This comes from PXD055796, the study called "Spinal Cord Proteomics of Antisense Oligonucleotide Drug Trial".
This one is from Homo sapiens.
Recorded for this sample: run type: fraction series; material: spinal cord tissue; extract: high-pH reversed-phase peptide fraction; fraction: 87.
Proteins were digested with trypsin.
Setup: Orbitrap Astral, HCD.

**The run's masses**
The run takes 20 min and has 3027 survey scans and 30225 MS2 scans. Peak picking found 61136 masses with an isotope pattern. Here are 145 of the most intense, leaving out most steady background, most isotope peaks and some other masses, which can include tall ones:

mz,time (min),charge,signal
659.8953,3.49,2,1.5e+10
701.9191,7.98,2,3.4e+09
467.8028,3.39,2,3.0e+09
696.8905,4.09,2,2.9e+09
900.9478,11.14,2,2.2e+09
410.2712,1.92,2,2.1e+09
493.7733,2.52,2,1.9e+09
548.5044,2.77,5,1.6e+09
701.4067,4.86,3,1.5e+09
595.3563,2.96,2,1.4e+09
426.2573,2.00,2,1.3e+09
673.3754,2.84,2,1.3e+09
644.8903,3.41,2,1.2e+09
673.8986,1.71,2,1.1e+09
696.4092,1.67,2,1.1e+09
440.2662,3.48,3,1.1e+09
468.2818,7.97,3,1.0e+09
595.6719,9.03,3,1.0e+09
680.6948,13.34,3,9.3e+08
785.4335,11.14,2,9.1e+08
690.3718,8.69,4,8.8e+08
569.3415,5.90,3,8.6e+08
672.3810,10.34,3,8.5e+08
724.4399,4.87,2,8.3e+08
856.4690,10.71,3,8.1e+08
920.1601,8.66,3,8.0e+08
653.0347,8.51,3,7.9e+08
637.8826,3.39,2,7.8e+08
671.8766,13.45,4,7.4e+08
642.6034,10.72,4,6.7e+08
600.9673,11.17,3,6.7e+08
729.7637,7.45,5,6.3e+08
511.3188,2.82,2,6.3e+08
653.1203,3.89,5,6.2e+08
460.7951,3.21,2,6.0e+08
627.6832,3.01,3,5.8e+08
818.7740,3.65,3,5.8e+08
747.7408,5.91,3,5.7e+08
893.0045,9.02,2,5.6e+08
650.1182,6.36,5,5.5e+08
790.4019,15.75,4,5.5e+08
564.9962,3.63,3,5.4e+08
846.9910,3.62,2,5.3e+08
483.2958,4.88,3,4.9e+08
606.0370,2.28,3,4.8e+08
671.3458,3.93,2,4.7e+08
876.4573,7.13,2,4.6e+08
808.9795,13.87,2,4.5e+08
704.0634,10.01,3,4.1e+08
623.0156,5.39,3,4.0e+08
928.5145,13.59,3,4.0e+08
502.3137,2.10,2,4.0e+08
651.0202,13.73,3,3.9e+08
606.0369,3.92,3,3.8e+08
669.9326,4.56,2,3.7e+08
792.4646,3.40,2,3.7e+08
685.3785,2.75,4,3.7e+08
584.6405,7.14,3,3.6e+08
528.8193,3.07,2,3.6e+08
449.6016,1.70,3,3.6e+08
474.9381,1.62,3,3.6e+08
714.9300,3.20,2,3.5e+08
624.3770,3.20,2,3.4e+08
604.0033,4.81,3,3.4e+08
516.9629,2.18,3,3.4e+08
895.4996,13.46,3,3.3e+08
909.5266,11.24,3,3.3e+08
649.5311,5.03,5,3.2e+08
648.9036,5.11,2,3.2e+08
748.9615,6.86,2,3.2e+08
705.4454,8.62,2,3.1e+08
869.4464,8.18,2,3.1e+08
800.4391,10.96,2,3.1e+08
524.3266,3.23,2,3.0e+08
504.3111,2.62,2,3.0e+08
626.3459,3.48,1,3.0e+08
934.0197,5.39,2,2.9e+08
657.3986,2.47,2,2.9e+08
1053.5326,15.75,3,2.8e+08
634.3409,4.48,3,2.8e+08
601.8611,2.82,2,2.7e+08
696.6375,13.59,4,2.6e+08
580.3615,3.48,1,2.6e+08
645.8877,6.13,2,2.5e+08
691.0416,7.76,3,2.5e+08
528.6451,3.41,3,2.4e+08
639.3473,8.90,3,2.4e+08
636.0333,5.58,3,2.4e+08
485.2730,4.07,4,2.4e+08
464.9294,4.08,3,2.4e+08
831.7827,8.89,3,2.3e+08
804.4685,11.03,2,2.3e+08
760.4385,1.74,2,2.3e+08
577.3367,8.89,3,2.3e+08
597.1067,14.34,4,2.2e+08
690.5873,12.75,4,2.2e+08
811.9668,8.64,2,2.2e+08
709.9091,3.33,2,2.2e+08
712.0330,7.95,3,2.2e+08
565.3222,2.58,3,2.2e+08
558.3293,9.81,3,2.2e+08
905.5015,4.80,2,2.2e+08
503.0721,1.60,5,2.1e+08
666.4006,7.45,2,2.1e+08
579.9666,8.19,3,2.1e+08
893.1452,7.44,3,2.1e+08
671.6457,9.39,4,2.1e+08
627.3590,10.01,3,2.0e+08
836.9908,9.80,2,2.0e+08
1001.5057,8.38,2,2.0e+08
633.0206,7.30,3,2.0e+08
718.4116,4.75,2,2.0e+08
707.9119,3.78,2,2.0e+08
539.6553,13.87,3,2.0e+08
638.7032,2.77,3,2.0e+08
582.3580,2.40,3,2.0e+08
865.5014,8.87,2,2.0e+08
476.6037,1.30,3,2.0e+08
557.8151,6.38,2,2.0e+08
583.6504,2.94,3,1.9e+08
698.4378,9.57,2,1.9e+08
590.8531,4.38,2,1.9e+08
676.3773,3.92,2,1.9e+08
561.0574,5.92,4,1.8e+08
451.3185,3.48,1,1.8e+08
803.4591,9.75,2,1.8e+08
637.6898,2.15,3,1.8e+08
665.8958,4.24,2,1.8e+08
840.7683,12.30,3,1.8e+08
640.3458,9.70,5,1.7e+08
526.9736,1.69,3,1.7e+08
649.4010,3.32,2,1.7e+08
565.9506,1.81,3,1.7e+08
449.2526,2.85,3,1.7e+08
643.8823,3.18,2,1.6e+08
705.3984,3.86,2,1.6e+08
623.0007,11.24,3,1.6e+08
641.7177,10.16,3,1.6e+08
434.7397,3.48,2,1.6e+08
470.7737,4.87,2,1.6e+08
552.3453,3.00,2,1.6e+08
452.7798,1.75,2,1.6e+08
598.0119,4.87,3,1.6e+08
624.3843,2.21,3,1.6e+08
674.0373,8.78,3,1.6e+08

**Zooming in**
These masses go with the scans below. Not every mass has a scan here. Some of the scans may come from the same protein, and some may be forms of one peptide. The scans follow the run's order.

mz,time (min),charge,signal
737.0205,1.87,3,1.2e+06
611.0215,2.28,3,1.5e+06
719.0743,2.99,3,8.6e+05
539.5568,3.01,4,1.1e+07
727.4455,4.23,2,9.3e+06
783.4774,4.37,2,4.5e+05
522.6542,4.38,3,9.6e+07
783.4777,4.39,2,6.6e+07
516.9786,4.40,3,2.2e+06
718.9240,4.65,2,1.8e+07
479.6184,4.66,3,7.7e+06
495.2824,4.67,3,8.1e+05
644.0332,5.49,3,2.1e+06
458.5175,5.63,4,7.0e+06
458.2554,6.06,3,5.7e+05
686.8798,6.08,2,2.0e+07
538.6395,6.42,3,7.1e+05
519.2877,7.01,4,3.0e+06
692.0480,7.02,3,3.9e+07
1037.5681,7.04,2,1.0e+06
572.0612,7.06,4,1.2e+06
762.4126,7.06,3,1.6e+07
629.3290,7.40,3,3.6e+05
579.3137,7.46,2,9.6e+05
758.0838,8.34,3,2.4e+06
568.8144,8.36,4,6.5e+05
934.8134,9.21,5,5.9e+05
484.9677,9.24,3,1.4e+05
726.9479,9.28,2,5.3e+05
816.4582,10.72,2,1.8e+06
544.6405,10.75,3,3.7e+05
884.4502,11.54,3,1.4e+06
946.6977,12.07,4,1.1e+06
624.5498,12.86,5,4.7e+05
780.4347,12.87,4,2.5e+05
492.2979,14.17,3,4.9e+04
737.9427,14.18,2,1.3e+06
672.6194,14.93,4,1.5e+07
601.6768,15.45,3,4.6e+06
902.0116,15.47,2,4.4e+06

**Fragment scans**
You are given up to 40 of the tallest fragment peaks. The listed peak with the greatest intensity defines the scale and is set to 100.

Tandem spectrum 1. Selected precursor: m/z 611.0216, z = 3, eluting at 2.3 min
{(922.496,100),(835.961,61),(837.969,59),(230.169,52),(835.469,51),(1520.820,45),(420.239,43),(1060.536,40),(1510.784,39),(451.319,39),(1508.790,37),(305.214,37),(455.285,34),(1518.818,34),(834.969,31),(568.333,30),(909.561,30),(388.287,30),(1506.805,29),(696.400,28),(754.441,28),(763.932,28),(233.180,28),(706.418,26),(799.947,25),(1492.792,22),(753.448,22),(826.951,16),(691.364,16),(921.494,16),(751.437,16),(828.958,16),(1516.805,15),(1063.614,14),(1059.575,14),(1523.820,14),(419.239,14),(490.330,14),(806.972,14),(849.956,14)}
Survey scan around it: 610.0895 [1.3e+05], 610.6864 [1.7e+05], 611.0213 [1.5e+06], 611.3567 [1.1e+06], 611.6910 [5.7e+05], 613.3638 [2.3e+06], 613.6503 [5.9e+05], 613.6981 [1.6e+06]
Ions assigned: 451.319 is y1, 696.400 is y3, 922.496 is y5, 706.418 is y7 2+, 420.239 is b1, 909.561 is b3, 455.285 is b3 2+, 568.333 is b5 2+, 305.214 is cleaved tag
Candidates, best first: {"(+304.21)-DGK(+304.21)PEMNK(+304.21)": "95%"}

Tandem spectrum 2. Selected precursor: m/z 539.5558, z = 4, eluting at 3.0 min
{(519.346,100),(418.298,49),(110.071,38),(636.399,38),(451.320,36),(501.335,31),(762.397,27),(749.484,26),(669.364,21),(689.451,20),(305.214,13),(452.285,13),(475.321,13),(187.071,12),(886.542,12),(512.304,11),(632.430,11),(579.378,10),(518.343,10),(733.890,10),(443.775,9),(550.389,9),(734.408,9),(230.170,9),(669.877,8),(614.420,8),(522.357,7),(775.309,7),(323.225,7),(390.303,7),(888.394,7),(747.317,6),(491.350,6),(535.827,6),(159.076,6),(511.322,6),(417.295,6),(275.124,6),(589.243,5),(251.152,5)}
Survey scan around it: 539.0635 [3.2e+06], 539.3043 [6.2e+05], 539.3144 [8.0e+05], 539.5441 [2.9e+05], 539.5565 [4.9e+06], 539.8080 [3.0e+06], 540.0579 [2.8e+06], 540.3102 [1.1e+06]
Ions assigned: 451.320 is y1, 522.357 is y2, 579.378 is y3, 636.399 is y4, 749.484 is y5, 886.542 is y6, 443.775 is y6 2+, 512.304 is y7 2+, 669.364 is y10 2+, 733.890 is y11 2+, 762.397 is y12 2+, 418.298 is b1, 519.346 is b2, 632.430 is b3, 689.451 is b4, 501.335 is b2-H2O, 614.420 is b3-H2O, 390.303 is a1, 491.350 is a2, 159.076 is int. GE-CO, 187.071 is int. GE, 251.152 is int. HL, 275.124 is int. HH, 110.071 is imm(H), 305.214 is cleaved tag
Candidates, best first: {"(+304.21)-LTIGEGQ(+0.98)QHHLGGAK(+304.21)": "50%", "(+304.21)-LTIGEGQQ(+0.98)HHLGGAK(+304.21)": "45%"}

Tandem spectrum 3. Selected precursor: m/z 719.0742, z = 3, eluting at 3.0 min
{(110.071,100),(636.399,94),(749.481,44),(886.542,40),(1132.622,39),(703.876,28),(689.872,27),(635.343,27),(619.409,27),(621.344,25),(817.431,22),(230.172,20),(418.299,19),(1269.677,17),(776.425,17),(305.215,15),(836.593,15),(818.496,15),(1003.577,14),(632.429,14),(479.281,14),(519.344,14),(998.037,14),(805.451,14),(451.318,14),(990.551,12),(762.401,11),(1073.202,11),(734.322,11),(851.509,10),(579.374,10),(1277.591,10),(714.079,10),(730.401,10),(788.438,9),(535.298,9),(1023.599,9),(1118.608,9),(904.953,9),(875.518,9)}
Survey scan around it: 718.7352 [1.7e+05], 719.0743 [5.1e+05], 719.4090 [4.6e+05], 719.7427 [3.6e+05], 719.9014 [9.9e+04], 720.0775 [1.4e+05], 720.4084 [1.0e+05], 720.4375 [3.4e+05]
Ions assigned: 451.318 is y1, 579.374 is y3, 636.399 is y4, 749.481 is y5, 886.542 is y6, 1023.599 is y7, 762.401 is y12 2+, 418.299 is b1, 519.344 is b2, 632.429 is b3, 818.496 is b5, 875.518 is b6, 1003.577 is b7, 1132.622 is b8, 1269.677 is b9, 635.343 is b9 2+, 703.876 is b10 2+, 817.431 is b13 2+, 110.071 is imm(H), 305.215 is cleaved tag
Candidates, best first: {"(+304.21)-LTIGEGQQ(+0.98)HHLGGAK(+304.21)": "95%"}

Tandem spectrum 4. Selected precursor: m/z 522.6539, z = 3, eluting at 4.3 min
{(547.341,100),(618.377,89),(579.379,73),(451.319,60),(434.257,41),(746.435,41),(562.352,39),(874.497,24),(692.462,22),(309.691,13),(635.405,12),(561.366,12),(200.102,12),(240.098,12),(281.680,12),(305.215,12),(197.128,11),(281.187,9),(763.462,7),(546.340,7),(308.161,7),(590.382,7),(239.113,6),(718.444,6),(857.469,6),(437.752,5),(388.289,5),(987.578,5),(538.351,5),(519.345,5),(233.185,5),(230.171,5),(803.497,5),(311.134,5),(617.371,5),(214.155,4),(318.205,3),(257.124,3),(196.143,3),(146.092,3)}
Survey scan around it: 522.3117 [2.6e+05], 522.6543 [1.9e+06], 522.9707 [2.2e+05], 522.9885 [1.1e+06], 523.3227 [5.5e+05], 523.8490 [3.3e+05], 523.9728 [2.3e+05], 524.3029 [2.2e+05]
Ions assigned: 451.319 is y1, 579.379 is y2, 692.462 is y3, 434.257 is b1, 547.341 is b2, 618.377 is b3, 746.435 is b4, 874.497 is b5, 987.578 is b6, 561.366 is y2-H2O, 562.352 is y2-NH3, 281.680 is y2-NH3 2+, 803.497 is y4-NH3, 857.469 is b5-NH3, 519.345 is a2, 590.382 is a3, 718.444 is a4, 200.102 is int. AQ, 257.124 is int. QQ, 305.215 is cleaved tag
Candidates, best first: {"(+304.21)-ELAQQIQK(+304.21)": "99%"}

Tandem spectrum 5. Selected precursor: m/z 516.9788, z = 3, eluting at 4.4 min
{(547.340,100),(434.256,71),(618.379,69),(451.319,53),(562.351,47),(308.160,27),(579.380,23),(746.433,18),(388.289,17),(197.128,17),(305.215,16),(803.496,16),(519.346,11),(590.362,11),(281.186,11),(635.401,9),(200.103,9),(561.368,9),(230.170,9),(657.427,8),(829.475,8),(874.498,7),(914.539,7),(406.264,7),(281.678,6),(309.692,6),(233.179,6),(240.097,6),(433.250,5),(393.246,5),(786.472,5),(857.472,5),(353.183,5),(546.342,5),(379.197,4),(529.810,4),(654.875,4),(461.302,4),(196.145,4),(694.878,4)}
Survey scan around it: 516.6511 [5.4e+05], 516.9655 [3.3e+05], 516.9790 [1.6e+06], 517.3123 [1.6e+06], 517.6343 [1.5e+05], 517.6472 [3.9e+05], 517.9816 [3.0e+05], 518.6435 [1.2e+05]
Compared with scan 4, this peptide measures about 17.03 Da lighter. Shared peaks include scan 4's b1, b2, b3, b4, y1 and y2. Moved by the same mass: scan 4's b5 to 857.472.
Ions assigned: 451.319 is y1, 579.380 is y2, 803.496 is y4, 434.256 is b1, 547.340 is b2, 618.379 is b3, 746.433 is b4, 857.472 is b5, 561.368 is y2-H2O, 562.351 is y2-NH3, 281.678 is y2-NH3 2+, 786.472 is y4-NH3, 406.264 is a1, 519.346 is a2, 829.475 is a5, 200.103 is int. AQ, 240.097 is int. QQ(-17.03), 353.183 is int. QQ(-17.03)I, 305.215 is cleaved tag
Candidates, best first: {"(+304.21)-ELAQQ(-17.03)IQK(+304.21)": "65%"}

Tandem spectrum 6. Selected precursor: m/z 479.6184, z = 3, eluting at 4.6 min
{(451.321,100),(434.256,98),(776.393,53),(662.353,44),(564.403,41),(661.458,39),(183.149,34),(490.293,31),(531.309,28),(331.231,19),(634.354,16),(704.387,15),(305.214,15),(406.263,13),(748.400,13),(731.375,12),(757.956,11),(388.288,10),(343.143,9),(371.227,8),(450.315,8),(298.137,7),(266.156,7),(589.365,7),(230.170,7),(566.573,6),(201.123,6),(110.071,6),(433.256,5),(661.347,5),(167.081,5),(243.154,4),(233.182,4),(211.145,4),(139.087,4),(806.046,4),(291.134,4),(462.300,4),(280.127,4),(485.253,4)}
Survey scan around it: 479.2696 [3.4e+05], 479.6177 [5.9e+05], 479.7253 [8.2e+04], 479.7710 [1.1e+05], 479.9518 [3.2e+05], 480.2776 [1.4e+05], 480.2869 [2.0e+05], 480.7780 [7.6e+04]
Ions assigned: 451.321 is y1, 564.403 is y2, 661.458 is y3, 331.231 is y3 2+, 434.256 is b1, 531.309 is b2, 662.353 is b3, 776.393 is b4, 406.263 is a1, 634.354 is a3, 748.400 is a4, 183.149 is int. PI-CO, 211.145 is int. PI, 343.143 is int. PMN, 305.214 is cleaved tag
Candidates, best first: {"(+304.21)-EPMNPIK(+304.21)": "99%"}

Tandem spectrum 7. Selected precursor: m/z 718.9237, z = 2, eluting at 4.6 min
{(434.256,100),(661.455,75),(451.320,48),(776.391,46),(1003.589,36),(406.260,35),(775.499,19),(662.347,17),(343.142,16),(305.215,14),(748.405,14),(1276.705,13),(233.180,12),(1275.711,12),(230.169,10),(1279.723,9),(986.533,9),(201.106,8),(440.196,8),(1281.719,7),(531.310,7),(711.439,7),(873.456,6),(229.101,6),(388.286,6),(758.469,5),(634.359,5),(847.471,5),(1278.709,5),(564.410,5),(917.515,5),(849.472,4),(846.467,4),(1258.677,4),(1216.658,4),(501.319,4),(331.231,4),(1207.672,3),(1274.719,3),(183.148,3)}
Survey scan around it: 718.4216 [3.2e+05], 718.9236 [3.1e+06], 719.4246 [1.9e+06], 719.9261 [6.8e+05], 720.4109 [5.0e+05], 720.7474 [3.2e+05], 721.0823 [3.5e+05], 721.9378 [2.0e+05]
The same neutral mass as scan 6, in a different charge state and at about the same time. Recurring here: scan 6's b1, b2, b3, b4, y1, y2 and y3.
Ions assigned: 451.320 is y1, 564.410 is y2, 661.455 is y3, 775.499 is y4, 1003.589 is y6, 434.256 is b1, 531.310 is b2, 662.347 is b3, 776.391 is b4, 873.456 is b5, 986.533 is b6, 758.469 is y4-NH3, 406.260 is a1, 634.359 is a3, 201.106 is int. PM-CO, 229.101 is int. PM, 343.142 is int. PMN, 440.196 is int. PMNP, 305.215 is cleaved tag
Candidates, best first: {"(+304.21)-EPMNPIK(+304.21)": "99%"}

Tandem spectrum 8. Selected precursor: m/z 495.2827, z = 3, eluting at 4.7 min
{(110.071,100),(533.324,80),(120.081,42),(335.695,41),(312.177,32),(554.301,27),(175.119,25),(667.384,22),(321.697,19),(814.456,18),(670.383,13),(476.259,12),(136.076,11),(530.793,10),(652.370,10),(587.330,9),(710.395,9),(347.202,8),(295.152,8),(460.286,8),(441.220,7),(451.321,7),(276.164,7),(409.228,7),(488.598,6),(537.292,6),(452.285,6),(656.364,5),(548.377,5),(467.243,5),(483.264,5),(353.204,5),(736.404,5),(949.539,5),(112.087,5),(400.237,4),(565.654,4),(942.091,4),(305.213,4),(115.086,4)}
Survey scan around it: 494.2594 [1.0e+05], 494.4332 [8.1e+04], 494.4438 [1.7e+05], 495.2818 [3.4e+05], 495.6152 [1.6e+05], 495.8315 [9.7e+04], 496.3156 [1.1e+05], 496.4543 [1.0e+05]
Ions assigned: 175.119 is y1, 312.177 is y2, 441.220 is y3, 554.301 is y4, 667.384 is y5, 814.456 is y6, 476.259 is y7 2+, 533.324 is b2, 670.383 is b3, 335.695 is b3 2+, 409.228 is b4 2+, 295.152 is y2-NH3, 652.370 is b3-H2O, 110.071 is imm(H), 112.087 is imm(R-NH3), 120.081 is imm(F), 305.213 is cleaved tag
Candidates, best first: {"(+304.21)-IDHFILEHR": "99%"}

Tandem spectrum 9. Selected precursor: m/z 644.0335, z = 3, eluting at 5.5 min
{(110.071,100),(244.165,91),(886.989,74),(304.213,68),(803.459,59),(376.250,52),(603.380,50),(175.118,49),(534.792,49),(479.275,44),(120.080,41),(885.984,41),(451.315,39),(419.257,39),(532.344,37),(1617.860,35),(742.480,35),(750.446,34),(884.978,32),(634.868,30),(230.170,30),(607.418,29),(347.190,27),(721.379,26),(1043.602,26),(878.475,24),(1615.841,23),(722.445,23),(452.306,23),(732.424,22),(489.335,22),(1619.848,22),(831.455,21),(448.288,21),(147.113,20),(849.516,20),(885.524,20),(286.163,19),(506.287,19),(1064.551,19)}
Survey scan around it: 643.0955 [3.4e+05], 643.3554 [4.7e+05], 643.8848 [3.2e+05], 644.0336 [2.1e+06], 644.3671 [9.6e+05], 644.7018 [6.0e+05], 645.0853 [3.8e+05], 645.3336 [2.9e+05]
Ions assigned: 175.118 is y1, 607.418 is y2, 304.213 is y2 2+, 722.445 is y3, 721.379 is y9 2+, 376.250 is b1, 489.335 is b2, 603.380 is b3, 750.446 is b4, 849.516 is b5, 1064.551 is y6-NH3, 120.080 is imm(F)
Candidates, best first: {"(+304.21)-AINFVTEEDK(+304.21)R": "99%"}

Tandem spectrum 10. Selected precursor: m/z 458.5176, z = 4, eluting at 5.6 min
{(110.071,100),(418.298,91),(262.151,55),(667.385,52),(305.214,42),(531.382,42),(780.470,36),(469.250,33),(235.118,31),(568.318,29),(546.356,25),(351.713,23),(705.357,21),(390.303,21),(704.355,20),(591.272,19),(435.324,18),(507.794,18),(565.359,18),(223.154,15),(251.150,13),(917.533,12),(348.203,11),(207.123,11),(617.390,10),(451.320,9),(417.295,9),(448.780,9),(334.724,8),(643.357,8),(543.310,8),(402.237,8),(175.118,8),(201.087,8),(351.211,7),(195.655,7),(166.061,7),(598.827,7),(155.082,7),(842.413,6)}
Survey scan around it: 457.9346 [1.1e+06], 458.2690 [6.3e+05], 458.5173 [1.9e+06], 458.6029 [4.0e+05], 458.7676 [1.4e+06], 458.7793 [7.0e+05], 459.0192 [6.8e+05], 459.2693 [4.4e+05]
Ions assigned: 175.118 is y1, 469.250 is y5, 568.318 is y6, 667.385 is y7, 780.470 is y8, 917.533 is y9, 507.794 is y10 2+, 543.310 is y11 2+, 643.357 is y13 2+, 418.298 is b1, 546.356 is b2, 617.390 is b3, 598.827 is y12-H2O 2+, 390.303 is a1, 155.082 is int. PG, 201.087 is int. AE, 207.123 is int. PH-CO, 223.154 is int. HI-CO, 235.118 is int. PH, 251.150 is int. HI, 348.203 is int. PHI, 110.071 is imm(H), 305.214 is cleaved tag
Candidates, best first: {"(+304.21)-LQAEAPHIVVGT(-18.01)PGR": "85%"}

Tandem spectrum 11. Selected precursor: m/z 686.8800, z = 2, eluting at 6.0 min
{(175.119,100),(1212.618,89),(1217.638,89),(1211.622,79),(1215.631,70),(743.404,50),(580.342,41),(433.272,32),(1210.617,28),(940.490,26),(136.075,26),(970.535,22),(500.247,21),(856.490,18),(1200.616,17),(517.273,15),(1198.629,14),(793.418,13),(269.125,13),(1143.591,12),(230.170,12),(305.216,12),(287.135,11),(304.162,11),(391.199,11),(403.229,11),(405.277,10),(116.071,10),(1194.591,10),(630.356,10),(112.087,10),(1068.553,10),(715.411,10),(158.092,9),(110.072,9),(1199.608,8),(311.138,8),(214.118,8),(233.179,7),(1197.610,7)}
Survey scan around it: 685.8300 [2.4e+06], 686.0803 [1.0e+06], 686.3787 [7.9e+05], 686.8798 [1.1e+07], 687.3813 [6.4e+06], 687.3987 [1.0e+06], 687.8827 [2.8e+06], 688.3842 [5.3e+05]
Ions assigned: 175.119 is y1, 304.162 is y2, 403.229 is y3, 517.273 is y4, 630.356 is y5, 793.418 is y6, 940.490 is y7, 433.272 is b1, 580.342 is b2, 743.404 is b3, 856.490 is b4, 970.535 is b5, 1198.629 is b7, 158.092 is y1-NH3, 287.135 is y2-NH3, 500.247 is y4-NH3, 405.277 is a1, 715.411 is a3, 214.118 is int. NV, 311.138 is int. FY, 391.199 is int. YIN, 112.087 is imm(R-NH3), 136.075 is imm(Y), 305.216 is cleaved tag
Candidates, best first: {"(+304.21)-QFYINVER": "99%"}

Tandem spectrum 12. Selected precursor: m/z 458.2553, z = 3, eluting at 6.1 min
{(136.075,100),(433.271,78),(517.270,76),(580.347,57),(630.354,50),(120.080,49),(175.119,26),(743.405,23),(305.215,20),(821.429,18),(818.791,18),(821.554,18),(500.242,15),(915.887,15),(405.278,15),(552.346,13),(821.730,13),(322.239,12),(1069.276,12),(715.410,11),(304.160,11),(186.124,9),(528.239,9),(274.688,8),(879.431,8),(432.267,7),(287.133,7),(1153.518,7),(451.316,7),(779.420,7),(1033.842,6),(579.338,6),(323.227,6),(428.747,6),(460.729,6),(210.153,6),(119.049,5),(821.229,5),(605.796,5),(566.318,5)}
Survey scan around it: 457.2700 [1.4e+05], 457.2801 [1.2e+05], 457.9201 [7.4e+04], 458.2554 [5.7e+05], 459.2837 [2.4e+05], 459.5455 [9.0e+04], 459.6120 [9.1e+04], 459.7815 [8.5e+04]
Same neutral mass as scan 11, at another charge and at about the same time. Shared peaks include that scan's b1, b2, b3, y1, y2, y4 and y5.
Ions assigned: 175.119 is y1, 304.160 is y2, 517.270 is y4, 630.354 is y5, 433.271 is b1, 580.347 is b2, 743.405 is b3, 287.133 is y2-NH3, 500.242 is y4-NH3, 405.278 is a1, 552.346 is a2, 715.410 is a3, 120.080 is imm(F), 136.075 is imm(Y), 305.215 is cleaved tag
Candidates, best first: {"(+304.21)-QFYINVER": "99%"}

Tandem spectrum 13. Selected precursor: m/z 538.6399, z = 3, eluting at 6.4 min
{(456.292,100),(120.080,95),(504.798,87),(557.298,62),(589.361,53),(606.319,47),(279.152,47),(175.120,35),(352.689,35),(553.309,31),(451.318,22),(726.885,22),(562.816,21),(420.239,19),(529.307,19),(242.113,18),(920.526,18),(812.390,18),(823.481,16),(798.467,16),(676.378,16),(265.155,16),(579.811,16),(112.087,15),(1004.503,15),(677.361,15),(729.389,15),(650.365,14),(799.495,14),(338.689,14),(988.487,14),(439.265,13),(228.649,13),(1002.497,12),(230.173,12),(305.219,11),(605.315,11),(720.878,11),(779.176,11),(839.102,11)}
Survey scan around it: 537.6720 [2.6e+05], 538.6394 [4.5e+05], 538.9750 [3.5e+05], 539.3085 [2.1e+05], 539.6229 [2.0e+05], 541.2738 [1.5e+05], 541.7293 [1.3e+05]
Ions assigned: 175.120 is y1, 456.292 is y4, 228.649 is y4 2+, 504.798 is y9 2+, 606.319 is b2, 677.361 is b3, 579.811 is b7 2+, 439.265 is y4-NH3, 553.309 is y5-H2O, 823.481 is y7-NH3, 920.526 is y8-NH3, 112.087 is imm(R-NH3)
Candidates, best first: {"(+304.21)-WDAPLRDPALR": "90%"}

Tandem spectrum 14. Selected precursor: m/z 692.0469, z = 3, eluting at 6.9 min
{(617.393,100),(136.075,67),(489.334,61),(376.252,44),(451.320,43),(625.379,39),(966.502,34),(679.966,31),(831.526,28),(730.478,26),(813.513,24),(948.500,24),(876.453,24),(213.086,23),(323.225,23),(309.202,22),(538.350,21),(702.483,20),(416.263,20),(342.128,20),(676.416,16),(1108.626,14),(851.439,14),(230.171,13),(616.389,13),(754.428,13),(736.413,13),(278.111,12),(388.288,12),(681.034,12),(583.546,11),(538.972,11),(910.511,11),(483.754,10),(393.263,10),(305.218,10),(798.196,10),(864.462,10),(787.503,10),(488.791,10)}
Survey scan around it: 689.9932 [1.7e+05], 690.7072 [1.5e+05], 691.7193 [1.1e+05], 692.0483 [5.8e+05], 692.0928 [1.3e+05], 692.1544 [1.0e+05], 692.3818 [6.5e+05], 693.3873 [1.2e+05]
Ions assigned: 451.320 is y1, 538.350 is y2, 625.379 is y3, 754.428 is y4, 966.502 is y6, 483.754 is y6 2+, 376.252 is b1, 489.334 is b2, 617.393 is b3, 730.478 is b4, 831.526 is b5, 1108.626 is b7, 736.413 is y4-H2O, 851.439 is y5-H2O, 948.500 is y6-H2O, 813.513 is b5-H2O, 702.483 is a4, 213.086 is int. PD, 278.111 is int. YN, 342.128 is int. PDE, 136.075 is imm(Y)
Candidates, best first: {"(+304.21)-AIQLTYNPDESSK(+304.21)": "99%"}

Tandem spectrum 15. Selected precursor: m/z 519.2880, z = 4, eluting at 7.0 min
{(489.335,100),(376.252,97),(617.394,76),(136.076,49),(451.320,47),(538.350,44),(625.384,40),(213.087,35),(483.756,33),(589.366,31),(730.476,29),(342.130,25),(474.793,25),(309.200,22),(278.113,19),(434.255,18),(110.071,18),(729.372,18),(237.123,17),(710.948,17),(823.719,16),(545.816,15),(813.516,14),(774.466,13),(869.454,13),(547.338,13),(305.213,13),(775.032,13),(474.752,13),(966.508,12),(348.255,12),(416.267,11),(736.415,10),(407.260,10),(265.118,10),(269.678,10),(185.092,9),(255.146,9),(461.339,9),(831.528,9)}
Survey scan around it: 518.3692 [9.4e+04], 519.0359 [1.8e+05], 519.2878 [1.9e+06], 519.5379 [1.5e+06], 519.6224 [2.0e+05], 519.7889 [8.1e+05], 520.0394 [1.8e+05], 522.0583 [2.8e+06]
Same neutral mass as scan 14, at another charge and at about the same time. Shared peaks include scan 14's b3, b4, b5, y1, y2, y3, y6 and y6 2+.
Ions assigned: 451.320 is y1, 538.350 is y2, 269.678 is y2 2+, 625.384 is y3, 869.454 is y5, 966.508 is y6, 483.756 is y6 2+, 729.372 is y10 2+, 376.252 is b1, 489.335 is b2, 617.394 is b3, 730.476 is b4, 831.528 is b5, 736.415 is y4-H2O, 474.752 is y6-H2O 2+, 813.516 is b5-H2O, 348.255 is a1, 461.339 is a2, 185.092 is int. PD-CO, 213.087 is int. PD, 237.123 is int. TY-CO, 265.118 is int. TY, 278.113 is int. YN, 342.130 is int. PDE, 136.076 is imm(Y), 305.213 is cleaved tag
Candidates, best first: {"(+304.21)-AIQLTYNPDESSK(+304.21)": "99%"}

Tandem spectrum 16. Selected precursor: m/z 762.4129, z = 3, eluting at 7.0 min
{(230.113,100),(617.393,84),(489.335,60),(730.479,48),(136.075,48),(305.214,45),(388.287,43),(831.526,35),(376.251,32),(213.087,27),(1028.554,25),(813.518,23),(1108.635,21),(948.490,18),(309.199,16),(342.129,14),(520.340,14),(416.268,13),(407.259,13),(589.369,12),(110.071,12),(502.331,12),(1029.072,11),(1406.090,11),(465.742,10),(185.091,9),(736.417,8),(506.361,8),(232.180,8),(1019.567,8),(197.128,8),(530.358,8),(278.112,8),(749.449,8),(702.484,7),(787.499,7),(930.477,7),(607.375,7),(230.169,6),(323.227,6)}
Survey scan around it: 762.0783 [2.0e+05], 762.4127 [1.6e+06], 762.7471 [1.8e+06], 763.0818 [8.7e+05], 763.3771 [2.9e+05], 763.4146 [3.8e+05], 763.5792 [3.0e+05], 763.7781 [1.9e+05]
Against scan 15, this peptide measures about 211.09 Da heavier. The peaks in common include scan 15's b1, b2, b3, b4 and b5. Moved by the same mass: scan 15's y2 to 749.449 (y4 here).
Ions assigned: 230.113 is y2, 749.449 is y4, 376.251 is b1, 489.335 is b2, 617.393 is b3, 730.479 is b4, 831.526 is b5, 1108.635 is b7, 1028.554 is b13 2+, 213.087 is y2-NH3, 948.490 is y6-NH3, 813.518 is b5-H2O, 1019.567 is b13-H2O 2+, 702.484 is a4, 278.112 is int. YN, 342.129 is int. PDE, 502.331 is int. SK(+304.21)-H2O, 520.340 is int. SK(+304.21), 530.358 is int. K(+304.21)P, 607.375 is int. SSK(+304.21), 736.417 is int. ESSK(+304.21), 136.075 is imm(Y), 305.214 is cleaved tag
Candidates, best first: {"(+304.21)-AIQLTYNPDESSK(+304.21)PN": "99%"}

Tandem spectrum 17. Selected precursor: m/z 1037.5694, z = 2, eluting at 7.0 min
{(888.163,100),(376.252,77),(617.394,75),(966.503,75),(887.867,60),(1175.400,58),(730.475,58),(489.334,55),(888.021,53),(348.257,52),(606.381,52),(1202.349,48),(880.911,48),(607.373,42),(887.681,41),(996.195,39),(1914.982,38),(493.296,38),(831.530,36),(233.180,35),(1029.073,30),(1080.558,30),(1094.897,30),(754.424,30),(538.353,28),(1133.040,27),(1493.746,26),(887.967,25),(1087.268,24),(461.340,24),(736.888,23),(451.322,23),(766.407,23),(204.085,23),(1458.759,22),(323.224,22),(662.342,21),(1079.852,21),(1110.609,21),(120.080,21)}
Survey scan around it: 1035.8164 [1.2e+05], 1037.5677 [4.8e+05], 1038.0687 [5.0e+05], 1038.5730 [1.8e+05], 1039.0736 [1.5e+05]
Same neutral mass as scan 15, at another charge and at about the same time. Recurring here: that scan's b1, b2, b3, b4, b5, y1, y2 and y6.
Ions assigned: 451.322 is y1, 538.353 is y2, 754.424 is y4, 966.503 is y6, 1080.558 is y7, 376.252 is b1, 489.334 is b2, 617.394 is b3, 730.475 is b4, 831.530 is b5, 607.373 is y3-H2O, 348.257 is a1, 461.340 is a2, 1029.073 is precursor-NH3 2+
Candidates, best first: {"(+304.21)-AIQLTYNPDESSK(+304.21)": "99%"}

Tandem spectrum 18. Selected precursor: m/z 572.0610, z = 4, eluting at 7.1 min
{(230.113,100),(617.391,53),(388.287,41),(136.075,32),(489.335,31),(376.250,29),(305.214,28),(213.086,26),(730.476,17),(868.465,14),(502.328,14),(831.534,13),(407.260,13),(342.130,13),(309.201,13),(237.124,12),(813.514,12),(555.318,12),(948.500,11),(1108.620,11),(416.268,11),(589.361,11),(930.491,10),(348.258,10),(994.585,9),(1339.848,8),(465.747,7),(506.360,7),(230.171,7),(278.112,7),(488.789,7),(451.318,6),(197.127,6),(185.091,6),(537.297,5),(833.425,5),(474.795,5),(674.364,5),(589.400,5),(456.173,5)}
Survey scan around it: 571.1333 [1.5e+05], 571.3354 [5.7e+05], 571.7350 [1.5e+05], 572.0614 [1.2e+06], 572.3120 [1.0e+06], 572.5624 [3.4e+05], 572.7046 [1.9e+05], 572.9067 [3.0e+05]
Same neutral mass as scan 16, in a different charge state and at about the same time. The peaks in common include scan 16's b1, b2, b3, b4, b7 and y2.
Ions assigned: 230.113 is y2, 376.250 is b1, 489.335 is b2, 617.391 is b3, 730.476 is b4, 994.585 is b6, 1108.620 is b7, 213.086 is y2-NH3, 948.500 is y6-NH3, 813.514 is b5-H2O, 348.258 is a1, 589.400 is a3, 278.112 is int. YN, 342.130 is int. PDE, 456.173 is int. NPDE, 136.075 is imm(Y), 305.214 is cleaved tag
Candidates, best first: {"(+304.21)-AIQLTYNPDESSK(+304.21)PN": "99%"}

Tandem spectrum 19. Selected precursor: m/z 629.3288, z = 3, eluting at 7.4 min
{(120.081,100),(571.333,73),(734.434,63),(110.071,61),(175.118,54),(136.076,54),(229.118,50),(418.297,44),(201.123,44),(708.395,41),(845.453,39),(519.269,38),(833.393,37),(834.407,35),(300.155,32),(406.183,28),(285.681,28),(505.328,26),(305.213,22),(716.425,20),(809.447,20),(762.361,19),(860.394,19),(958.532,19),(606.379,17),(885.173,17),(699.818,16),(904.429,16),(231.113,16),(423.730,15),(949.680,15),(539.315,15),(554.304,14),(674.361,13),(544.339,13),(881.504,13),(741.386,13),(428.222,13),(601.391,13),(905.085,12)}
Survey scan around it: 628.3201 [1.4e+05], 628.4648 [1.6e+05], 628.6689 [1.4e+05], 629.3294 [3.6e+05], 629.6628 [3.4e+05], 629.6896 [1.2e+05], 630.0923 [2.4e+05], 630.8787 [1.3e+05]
Ions assigned: 175.118 is y1, 406.183 is y3, 519.269 is y4, 762.361 is y6, 833.393 is y7, 904.429 is y8, 418.297 is b1, 505.328 is b2, 606.379 is b3, 734.434 is b4, 881.504 is b5, 716.425 is b4-H2O, 120.081 is imm(F), 305.213 is cleaved tag
Candidates, best first: {"(+304.21)-LSTQFTAANELAC(+57.02)R": "99%"}

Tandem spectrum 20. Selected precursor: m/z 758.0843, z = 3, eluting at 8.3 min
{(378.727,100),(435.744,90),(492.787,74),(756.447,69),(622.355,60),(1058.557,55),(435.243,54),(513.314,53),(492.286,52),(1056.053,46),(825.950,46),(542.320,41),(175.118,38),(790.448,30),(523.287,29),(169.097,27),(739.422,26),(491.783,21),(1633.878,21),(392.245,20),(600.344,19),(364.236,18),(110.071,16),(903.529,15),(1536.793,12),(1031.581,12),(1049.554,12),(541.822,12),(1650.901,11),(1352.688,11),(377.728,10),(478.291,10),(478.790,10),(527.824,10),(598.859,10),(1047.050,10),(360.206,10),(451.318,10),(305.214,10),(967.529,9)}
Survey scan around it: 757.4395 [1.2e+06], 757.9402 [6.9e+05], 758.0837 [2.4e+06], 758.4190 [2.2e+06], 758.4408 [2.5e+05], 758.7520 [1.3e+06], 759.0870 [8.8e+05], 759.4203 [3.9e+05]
Ions assigned: 175.118 is y1, 513.314 is y4, 756.447 is y6, 378.727 is y6 2+, 492.787 is y8 2+, 1650.901 is y14, 825.950 is y14 2+, 392.245 is b1, 523.287 is b2, 622.355 is b3, 790.448 is b5, 903.529 is b6, 1031.581 is b7, 1049.554 is b16 2+, 739.422 is y6-NH3, 967.529 is y8-NH3, 1352.688 is y11-NH3, 1536.793 is y13-NH3, 1633.878 is y14-NH3, 169.097 is int. PA, 305.214 is cleaved tag
Candidates, best first: {"(+304.21)-SMVPALQQELDSRPQLR": "99%"}

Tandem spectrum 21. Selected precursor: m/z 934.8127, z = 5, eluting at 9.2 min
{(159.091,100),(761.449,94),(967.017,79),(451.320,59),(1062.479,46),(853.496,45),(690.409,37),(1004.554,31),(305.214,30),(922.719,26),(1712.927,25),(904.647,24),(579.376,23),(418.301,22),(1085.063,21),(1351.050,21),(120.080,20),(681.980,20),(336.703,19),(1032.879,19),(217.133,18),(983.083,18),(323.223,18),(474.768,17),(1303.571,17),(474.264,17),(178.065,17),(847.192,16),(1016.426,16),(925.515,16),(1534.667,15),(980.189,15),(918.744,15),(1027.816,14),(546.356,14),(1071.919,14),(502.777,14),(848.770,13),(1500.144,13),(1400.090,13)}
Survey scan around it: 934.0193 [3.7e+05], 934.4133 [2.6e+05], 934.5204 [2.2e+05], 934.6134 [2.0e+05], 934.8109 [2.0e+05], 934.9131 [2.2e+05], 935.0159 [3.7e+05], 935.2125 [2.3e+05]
Ions assigned: 451.320 is y1, 579.376 is y2, 1400.090 is y20 2+, 418.301 is b1, 546.356 is b2, 690.409 is b4, 761.449 is b5, 1004.554 is b7, 120.080 is imm(F), 159.091 is imm(W), 305.214 is cleaved tag
Candidates, best first: {"(+304.21)-LQSGAWGC(+57.02)C(+57.02)PFTQAVC(+57.02)C(+57.02)EDHIHC(+57.02)C(+57.02)PAGFTC(+57.02)DTQK(+304.21) via the M+3 peak": "55%"}

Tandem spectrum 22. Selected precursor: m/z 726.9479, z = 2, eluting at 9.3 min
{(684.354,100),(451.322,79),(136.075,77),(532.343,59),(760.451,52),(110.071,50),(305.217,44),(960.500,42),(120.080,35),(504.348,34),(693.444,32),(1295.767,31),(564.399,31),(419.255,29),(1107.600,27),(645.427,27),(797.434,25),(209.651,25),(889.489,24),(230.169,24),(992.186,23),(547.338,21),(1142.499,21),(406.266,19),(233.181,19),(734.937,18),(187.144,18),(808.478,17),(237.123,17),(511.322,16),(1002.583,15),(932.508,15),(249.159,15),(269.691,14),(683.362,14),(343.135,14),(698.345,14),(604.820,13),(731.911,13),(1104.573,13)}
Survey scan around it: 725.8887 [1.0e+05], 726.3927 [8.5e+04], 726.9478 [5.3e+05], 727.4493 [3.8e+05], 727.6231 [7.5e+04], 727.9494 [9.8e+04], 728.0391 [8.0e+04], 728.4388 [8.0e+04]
Ions assigned: 451.322 is y1, 564.399 is y2, 693.444 is y3, 808.478 is y4, 419.255 is b1, 532.343 is b2, 645.427 is b3, 760.451 is b4, 889.489 is b5, 1002.583 is b6, 504.348 is a2, 305.217 is cleaved tag
Candidates, best first: {"(+304.21)-NILDELK(+304.21)": "50%", "(+304.21)-NILDEIK(+304.21)": "50%"}

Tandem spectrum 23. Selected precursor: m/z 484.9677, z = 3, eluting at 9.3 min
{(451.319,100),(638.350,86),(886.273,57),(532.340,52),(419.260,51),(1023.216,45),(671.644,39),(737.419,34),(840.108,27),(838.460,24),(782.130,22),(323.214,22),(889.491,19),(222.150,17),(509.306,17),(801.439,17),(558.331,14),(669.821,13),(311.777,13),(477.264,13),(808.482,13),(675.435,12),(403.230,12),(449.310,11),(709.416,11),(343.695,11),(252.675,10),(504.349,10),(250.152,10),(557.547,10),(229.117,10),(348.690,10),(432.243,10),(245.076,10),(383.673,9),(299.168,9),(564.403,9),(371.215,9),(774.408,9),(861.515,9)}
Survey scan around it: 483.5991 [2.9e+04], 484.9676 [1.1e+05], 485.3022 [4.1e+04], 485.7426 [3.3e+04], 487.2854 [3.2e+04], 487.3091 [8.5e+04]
Ions assigned: 451.319 is y1, 564.403 is y2, 808.482 is y4, 419.260 is b1, 532.340 is b2, 889.491 is b5, 675.435 is y3-H2O, 509.306 is y6-NH3 2+, 504.349 is a2
Candidates, best first: {"(+304.21)-NILDELK(+304.21)": "50%", "(+304.21)-NILDEIK(+304.21)": "50%"}

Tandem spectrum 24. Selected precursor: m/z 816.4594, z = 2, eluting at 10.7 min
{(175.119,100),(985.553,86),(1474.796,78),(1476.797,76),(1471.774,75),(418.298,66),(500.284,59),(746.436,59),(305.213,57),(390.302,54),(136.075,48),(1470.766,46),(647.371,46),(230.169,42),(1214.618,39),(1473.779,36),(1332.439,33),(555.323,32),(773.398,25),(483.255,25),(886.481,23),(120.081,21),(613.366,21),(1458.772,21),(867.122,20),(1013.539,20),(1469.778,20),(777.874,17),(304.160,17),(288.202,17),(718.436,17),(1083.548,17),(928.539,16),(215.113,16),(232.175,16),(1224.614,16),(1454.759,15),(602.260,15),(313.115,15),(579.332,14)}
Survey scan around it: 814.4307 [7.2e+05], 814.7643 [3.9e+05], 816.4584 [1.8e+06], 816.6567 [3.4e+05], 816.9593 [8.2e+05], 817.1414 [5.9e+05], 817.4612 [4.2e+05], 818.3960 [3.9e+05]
Ions assigned: 175.119 is y1, 304.160 is y2, 500.284 is y4, 613.366 is y5, 773.398 is y6, 886.481 is y7, 985.553 is y8, 1214.618 is y10, 418.298 is b1, 647.371 is b3, 746.436 is b4, 483.255 is y4-NH3, 1083.548 is y9-NH3, 390.302 is a1, 305.213 is cleaved tag
Candidates, best first: {"(+304.21)-INDVIC(+57.02)LPVER": "99%"}

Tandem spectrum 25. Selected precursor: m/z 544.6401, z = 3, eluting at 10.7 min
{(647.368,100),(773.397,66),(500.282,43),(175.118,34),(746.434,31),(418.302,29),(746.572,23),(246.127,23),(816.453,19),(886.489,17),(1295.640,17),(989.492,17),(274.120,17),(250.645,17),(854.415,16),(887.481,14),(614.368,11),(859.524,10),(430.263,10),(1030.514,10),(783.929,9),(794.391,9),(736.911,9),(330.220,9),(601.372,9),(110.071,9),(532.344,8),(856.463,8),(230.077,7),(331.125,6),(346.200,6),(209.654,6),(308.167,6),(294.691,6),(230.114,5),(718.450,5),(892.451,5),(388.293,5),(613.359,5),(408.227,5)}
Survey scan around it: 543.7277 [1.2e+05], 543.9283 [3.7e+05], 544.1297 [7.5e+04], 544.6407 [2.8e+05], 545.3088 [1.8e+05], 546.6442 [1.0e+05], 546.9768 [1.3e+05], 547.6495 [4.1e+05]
The same neutral mass as scan 24, in a different charge state and at about the same time. The peaks in common include scan 24's b1, b3, b4, y1, y4, y5, y6 and y7.
Ions assigned: 175.118 is y1, 500.282 is y4, 250.645 is y4 2+, 613.359 is y5, 773.397 is y6, 886.489 is y7, 418.302 is b1, 532.344 is b2, 647.368 is b3, 746.434 is b4, 859.524 is b5, 816.453 is precursor 2+, 230.077 is int. ND, 246.127 is int. IC(+57.02)-CO, 274.120 is int. IC(+57.02)
Candidates, best first: {"(+304.21)-INDVIC(+57.02)LPVER": "99%"}

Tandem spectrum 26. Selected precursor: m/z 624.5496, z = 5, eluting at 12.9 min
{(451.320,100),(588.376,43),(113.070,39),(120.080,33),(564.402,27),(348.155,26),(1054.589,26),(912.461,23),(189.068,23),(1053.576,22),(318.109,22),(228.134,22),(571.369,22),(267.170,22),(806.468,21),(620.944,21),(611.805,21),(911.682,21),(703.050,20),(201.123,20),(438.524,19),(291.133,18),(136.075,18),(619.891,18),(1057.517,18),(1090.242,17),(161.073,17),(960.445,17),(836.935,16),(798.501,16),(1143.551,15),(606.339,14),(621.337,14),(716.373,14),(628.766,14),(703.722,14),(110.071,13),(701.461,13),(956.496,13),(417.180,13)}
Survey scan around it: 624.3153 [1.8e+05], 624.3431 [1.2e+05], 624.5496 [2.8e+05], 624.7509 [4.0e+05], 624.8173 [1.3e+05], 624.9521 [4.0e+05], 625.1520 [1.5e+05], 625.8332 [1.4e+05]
Ions assigned: 451.320 is y1, 588.376 is y2, 701.461 is y3, 571.369 is y7 2+, 619.891 is y8 2+, 189.068 is b2, 318.109 is b3, 417.180 is b4, 912.461 is b16 2+, 161.073 is a2, 620.944 is precursor-H2O 5+, 110.071 is imm(H)
Candidates, best first: {"GMEVVQLNLSRPIEEQGPLDVIIHK(+304.21)": "90%"}

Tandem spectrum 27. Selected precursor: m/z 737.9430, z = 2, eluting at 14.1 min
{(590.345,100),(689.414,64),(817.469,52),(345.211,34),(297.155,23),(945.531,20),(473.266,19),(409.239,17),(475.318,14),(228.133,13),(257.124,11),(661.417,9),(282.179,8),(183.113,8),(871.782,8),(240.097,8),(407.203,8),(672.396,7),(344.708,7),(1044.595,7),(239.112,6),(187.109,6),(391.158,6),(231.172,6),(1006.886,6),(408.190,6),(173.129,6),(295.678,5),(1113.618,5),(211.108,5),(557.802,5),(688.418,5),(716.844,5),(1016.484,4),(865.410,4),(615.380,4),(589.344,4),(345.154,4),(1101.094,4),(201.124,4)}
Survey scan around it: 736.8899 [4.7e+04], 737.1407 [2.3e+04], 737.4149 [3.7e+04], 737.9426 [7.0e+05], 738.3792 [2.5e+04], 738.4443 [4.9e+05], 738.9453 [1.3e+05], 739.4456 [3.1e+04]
Ions assigned: 231.172 is y2, 475.318 is b2, 590.345 is b3, 689.414 is b4, 817.469 is b5, 945.531 is b6, 1044.595 is b7, 1113.618 is b8-H2O, 661.417 is a4, 173.129 is int. SL-CO, 183.113 is int. SL-H2O, 187.109 is int. VS, 201.124 is int. SL, 228.133 is int. VQ, 257.124 is int. QQ
Candidates, best first: {"(+304.21)-GIDVQQVSLVI": "99%"}

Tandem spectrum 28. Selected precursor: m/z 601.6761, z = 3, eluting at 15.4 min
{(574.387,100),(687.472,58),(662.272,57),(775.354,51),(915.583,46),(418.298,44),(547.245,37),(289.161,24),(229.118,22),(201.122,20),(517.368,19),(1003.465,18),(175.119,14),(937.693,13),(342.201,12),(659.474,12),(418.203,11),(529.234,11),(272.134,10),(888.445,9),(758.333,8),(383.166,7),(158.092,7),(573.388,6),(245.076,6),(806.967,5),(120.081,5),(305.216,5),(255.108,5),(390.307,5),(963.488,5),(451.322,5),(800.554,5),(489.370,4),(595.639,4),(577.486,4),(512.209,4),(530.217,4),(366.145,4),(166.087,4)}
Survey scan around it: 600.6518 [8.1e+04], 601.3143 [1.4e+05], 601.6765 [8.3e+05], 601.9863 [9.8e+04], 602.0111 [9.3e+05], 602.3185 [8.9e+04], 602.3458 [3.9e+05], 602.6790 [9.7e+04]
Ions assigned: 175.119 is y1, 289.161 is y2, 418.203 is y3, 547.245 is y4, 662.272 is y5, 775.354 is y6, 888.445 is y7, 1003.465 is y8, 418.298 is b1, 517.368 is b2, 574.387 is b3, 687.472 is b4, 800.554 is b5, 915.583 is b6, 158.092 is y1-NH3, 272.134 is y2-NH3, 529.234 is y4-H2O, 530.217 is y4-NH3, 758.333 is y6-NH3, 390.307 is a1, 489.370 is a2, 659.474 is a4, 201.122 is int. LD-CO, 229.118 is int. LD, 245.076 is int. DE, 342.201 is int. ILD, 305.216 is cleaved tag
Candidates, best first: {"(+304.21)-LVGILDILDEENR": "99%"}

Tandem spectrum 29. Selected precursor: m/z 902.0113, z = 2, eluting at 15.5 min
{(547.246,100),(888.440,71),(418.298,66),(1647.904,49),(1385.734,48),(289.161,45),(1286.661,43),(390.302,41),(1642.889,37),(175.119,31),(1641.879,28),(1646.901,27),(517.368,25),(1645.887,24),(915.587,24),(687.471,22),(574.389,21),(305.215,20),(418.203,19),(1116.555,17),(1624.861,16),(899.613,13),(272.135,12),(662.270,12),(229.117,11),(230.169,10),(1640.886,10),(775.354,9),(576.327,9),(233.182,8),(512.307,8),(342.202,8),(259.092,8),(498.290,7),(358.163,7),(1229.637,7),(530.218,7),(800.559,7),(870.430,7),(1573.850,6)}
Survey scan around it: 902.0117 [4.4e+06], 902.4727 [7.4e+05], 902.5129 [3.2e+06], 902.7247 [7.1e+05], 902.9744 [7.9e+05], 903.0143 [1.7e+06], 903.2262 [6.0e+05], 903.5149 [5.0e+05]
Same neutral mass as scan 28, in a different charge state and at about the same time. Recurring here: that scan's b6, y1, y2, y3, y4, y5, y6 and y7.
Ions assigned: 175.119 is y1, 289.161 is y2, 418.203 is y3, 547.246 is y4, 662.270 is y5, 775.354 is y6, 888.440 is y7, 1116.555 is y9, 1229.637 is y10, 1286.661 is y11, 1385.734 is y12, 418.298 is b1, 517.368 is b2, 574.389 is b3, 687.471 is b4, 800.559 is b5, 915.587 is b6, 272.135 is y2-NH3, 530.218 is y4-NH3, 870.430 is y7-H2O, 390.302 is a1, 229.117 is int. LD, 259.092 is int. EE, 342.202 is int. ILD, 358.163 is int. LDE, 305.215 is cleaved tag
Candidates, best first: {"(+304.21)-LVGILDILDEENR": "99%"}

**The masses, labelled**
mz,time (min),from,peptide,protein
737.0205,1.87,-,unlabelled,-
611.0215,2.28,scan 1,(+304.21)-DGK(+304.21)PEMNK(+304.21),MYO6
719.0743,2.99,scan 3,(+304.21)-LTIGEGQQ(+0.98)HHLGGAK(+304.21),FGG
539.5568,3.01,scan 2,(+304.21)-LTIGEGQ(+0.98)QHHLGGAK(+304.21) (site uncertain),FGG
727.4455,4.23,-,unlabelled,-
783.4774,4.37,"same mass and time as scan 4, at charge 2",(+304.21)-ELAQQIQK(+304.21),EIF4A2 (or a close relative)
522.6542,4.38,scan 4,(+304.21)-ELAQQIQK(+304.21),EIF4A2 (or a close relative)
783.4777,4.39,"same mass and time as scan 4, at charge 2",(+304.21)-ELAQQIQK(+304.21),EIF4A2 (or a close relative)
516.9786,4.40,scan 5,(+304.21)-ELAQQ(-17.03)IQK(+304.21) (uncertain),"EIF4A2 (or a close relative), if the peptide is right"
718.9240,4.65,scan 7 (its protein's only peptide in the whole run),(+304.21)-EPMNPIK(+304.21),PPA2 (rests on one peptide)
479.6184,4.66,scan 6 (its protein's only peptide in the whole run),(+304.21)-EPMNPIK(+304.21),PPA2 (rests on one peptide)
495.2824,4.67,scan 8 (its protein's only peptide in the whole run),(+304.21)-IDHFILEHR,FSD1L (rests on one peptide)
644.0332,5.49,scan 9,(+304.21)-AINFVTEEDK(+304.21)R,EIF4A2
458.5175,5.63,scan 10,(+304.21)-LQAEAPHIVVGT(-18.01)PGR,EIF4A2
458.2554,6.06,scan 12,(+304.21)-QFYINVER,EIF4A2 (or a close relative)
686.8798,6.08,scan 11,(+304.21)-QFYINVER,EIF4A2 (or a close relative)
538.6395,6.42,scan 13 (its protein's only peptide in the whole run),(+304.21)-WDAPLRDPALR,GRN (rests on one peptide)
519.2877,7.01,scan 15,(+304.21)-AIQLTYNPDESSK(+304.21),FGG
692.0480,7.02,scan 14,(+304.21)-AIQLTYNPDESSK(+304.21),FGG
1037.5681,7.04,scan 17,(+304.21)-AIQLTYNPDESSK(+304.21),FGG
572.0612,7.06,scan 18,(+304.21)-AIQLTYNPDESSK(+304.21)PN,FGG
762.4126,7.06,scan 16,(+304.21)-AIQLTYNPDESSK(+304.21)PN,FGG
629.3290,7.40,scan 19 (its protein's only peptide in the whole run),(+304.21)-LSTQFTAANELAC(+57.02)R,PLIN1 (rests on one peptide)
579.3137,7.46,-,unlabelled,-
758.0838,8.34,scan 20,(+304.21)-SMVPALQQELDSRPQLR,ISOC2
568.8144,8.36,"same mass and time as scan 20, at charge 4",(+304.21)-SMVPALQQELDSRPQLR,ISOC2
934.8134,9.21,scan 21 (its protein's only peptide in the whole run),(+304.21)-LQSGAWGC(+57.02)C(+57.02)PFTQAVC(+57.02)C(+57.02)EDHIHC(+57.02)C(+57.02)PAGFTC(+57.02)DTQK(+304.21) via the M+3 peak (uncertain),"GRN, if the peptide is right (rests on one peptide)"
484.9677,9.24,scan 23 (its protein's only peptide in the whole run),(+304.21)-NILDELK(+304.21) (I or L uncertain),ASDURF (or a close relative) (rests on one peptide)
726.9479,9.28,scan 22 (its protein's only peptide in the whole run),(+304.21)-NILDELK(+304.21) (I or L uncertain),ASDURF (or a close relative) (rests on one peptide)
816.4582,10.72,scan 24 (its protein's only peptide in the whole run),(+304.21)-INDVIC(+57.02)LPVER,BBS7 (rests on one peptide)
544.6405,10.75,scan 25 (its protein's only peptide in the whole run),(+304.21)-INDVIC(+57.02)LPVER,BBS7 (rests on one peptide)
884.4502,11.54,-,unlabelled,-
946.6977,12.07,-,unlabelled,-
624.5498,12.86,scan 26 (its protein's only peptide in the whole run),GMEVVQLNLSRPIEEQGPLDVIIHK(+304.21),ITPK1 (rests on one peptide)
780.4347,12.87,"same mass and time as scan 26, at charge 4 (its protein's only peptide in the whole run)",GMEVVQLNLSRPIEEQGPLDVIIHK(+304.21),ITPK1 (rests on one peptide)
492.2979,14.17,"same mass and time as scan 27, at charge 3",(+304.21)-GIDVQQVSLVI,EIF4A2 (or a close relative)
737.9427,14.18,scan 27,(+304.21)-GIDVQQVSLVI,EIF4A2 (or a close relative)
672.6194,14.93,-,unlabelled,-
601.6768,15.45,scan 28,(+304.21)-LVGILDILDEENR,MYO6
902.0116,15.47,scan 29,(+304.21)-LVGILDILDEENR,MYO6

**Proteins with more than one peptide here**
- Scans 1, 28 and 29: 2 peptides of Unconventional myosin-VI (MYO6, Q9UM54). These scans cover residues 522-534 and 862-869 of its 1294 residues.
- Scans 2, 3, 14, 15, 16, 17 and 18: 3 peptides of Fibrinogen gamma chain (FGG, P02679). These scans cover residues 89-103 and 418-432 of its 453 residues.
- Scans 4, 9, 10, 11, 12 and 27: 5 peptides of Eukaryotic initiation factor 4A-II (EIF4A2, Q14240). These scans cover residues 112-119, 148-162, 249-256, 336-346 and 373-383 of its 407 residues. 3 of the peptides could also come from a close relative. Scan 5 may belong here too.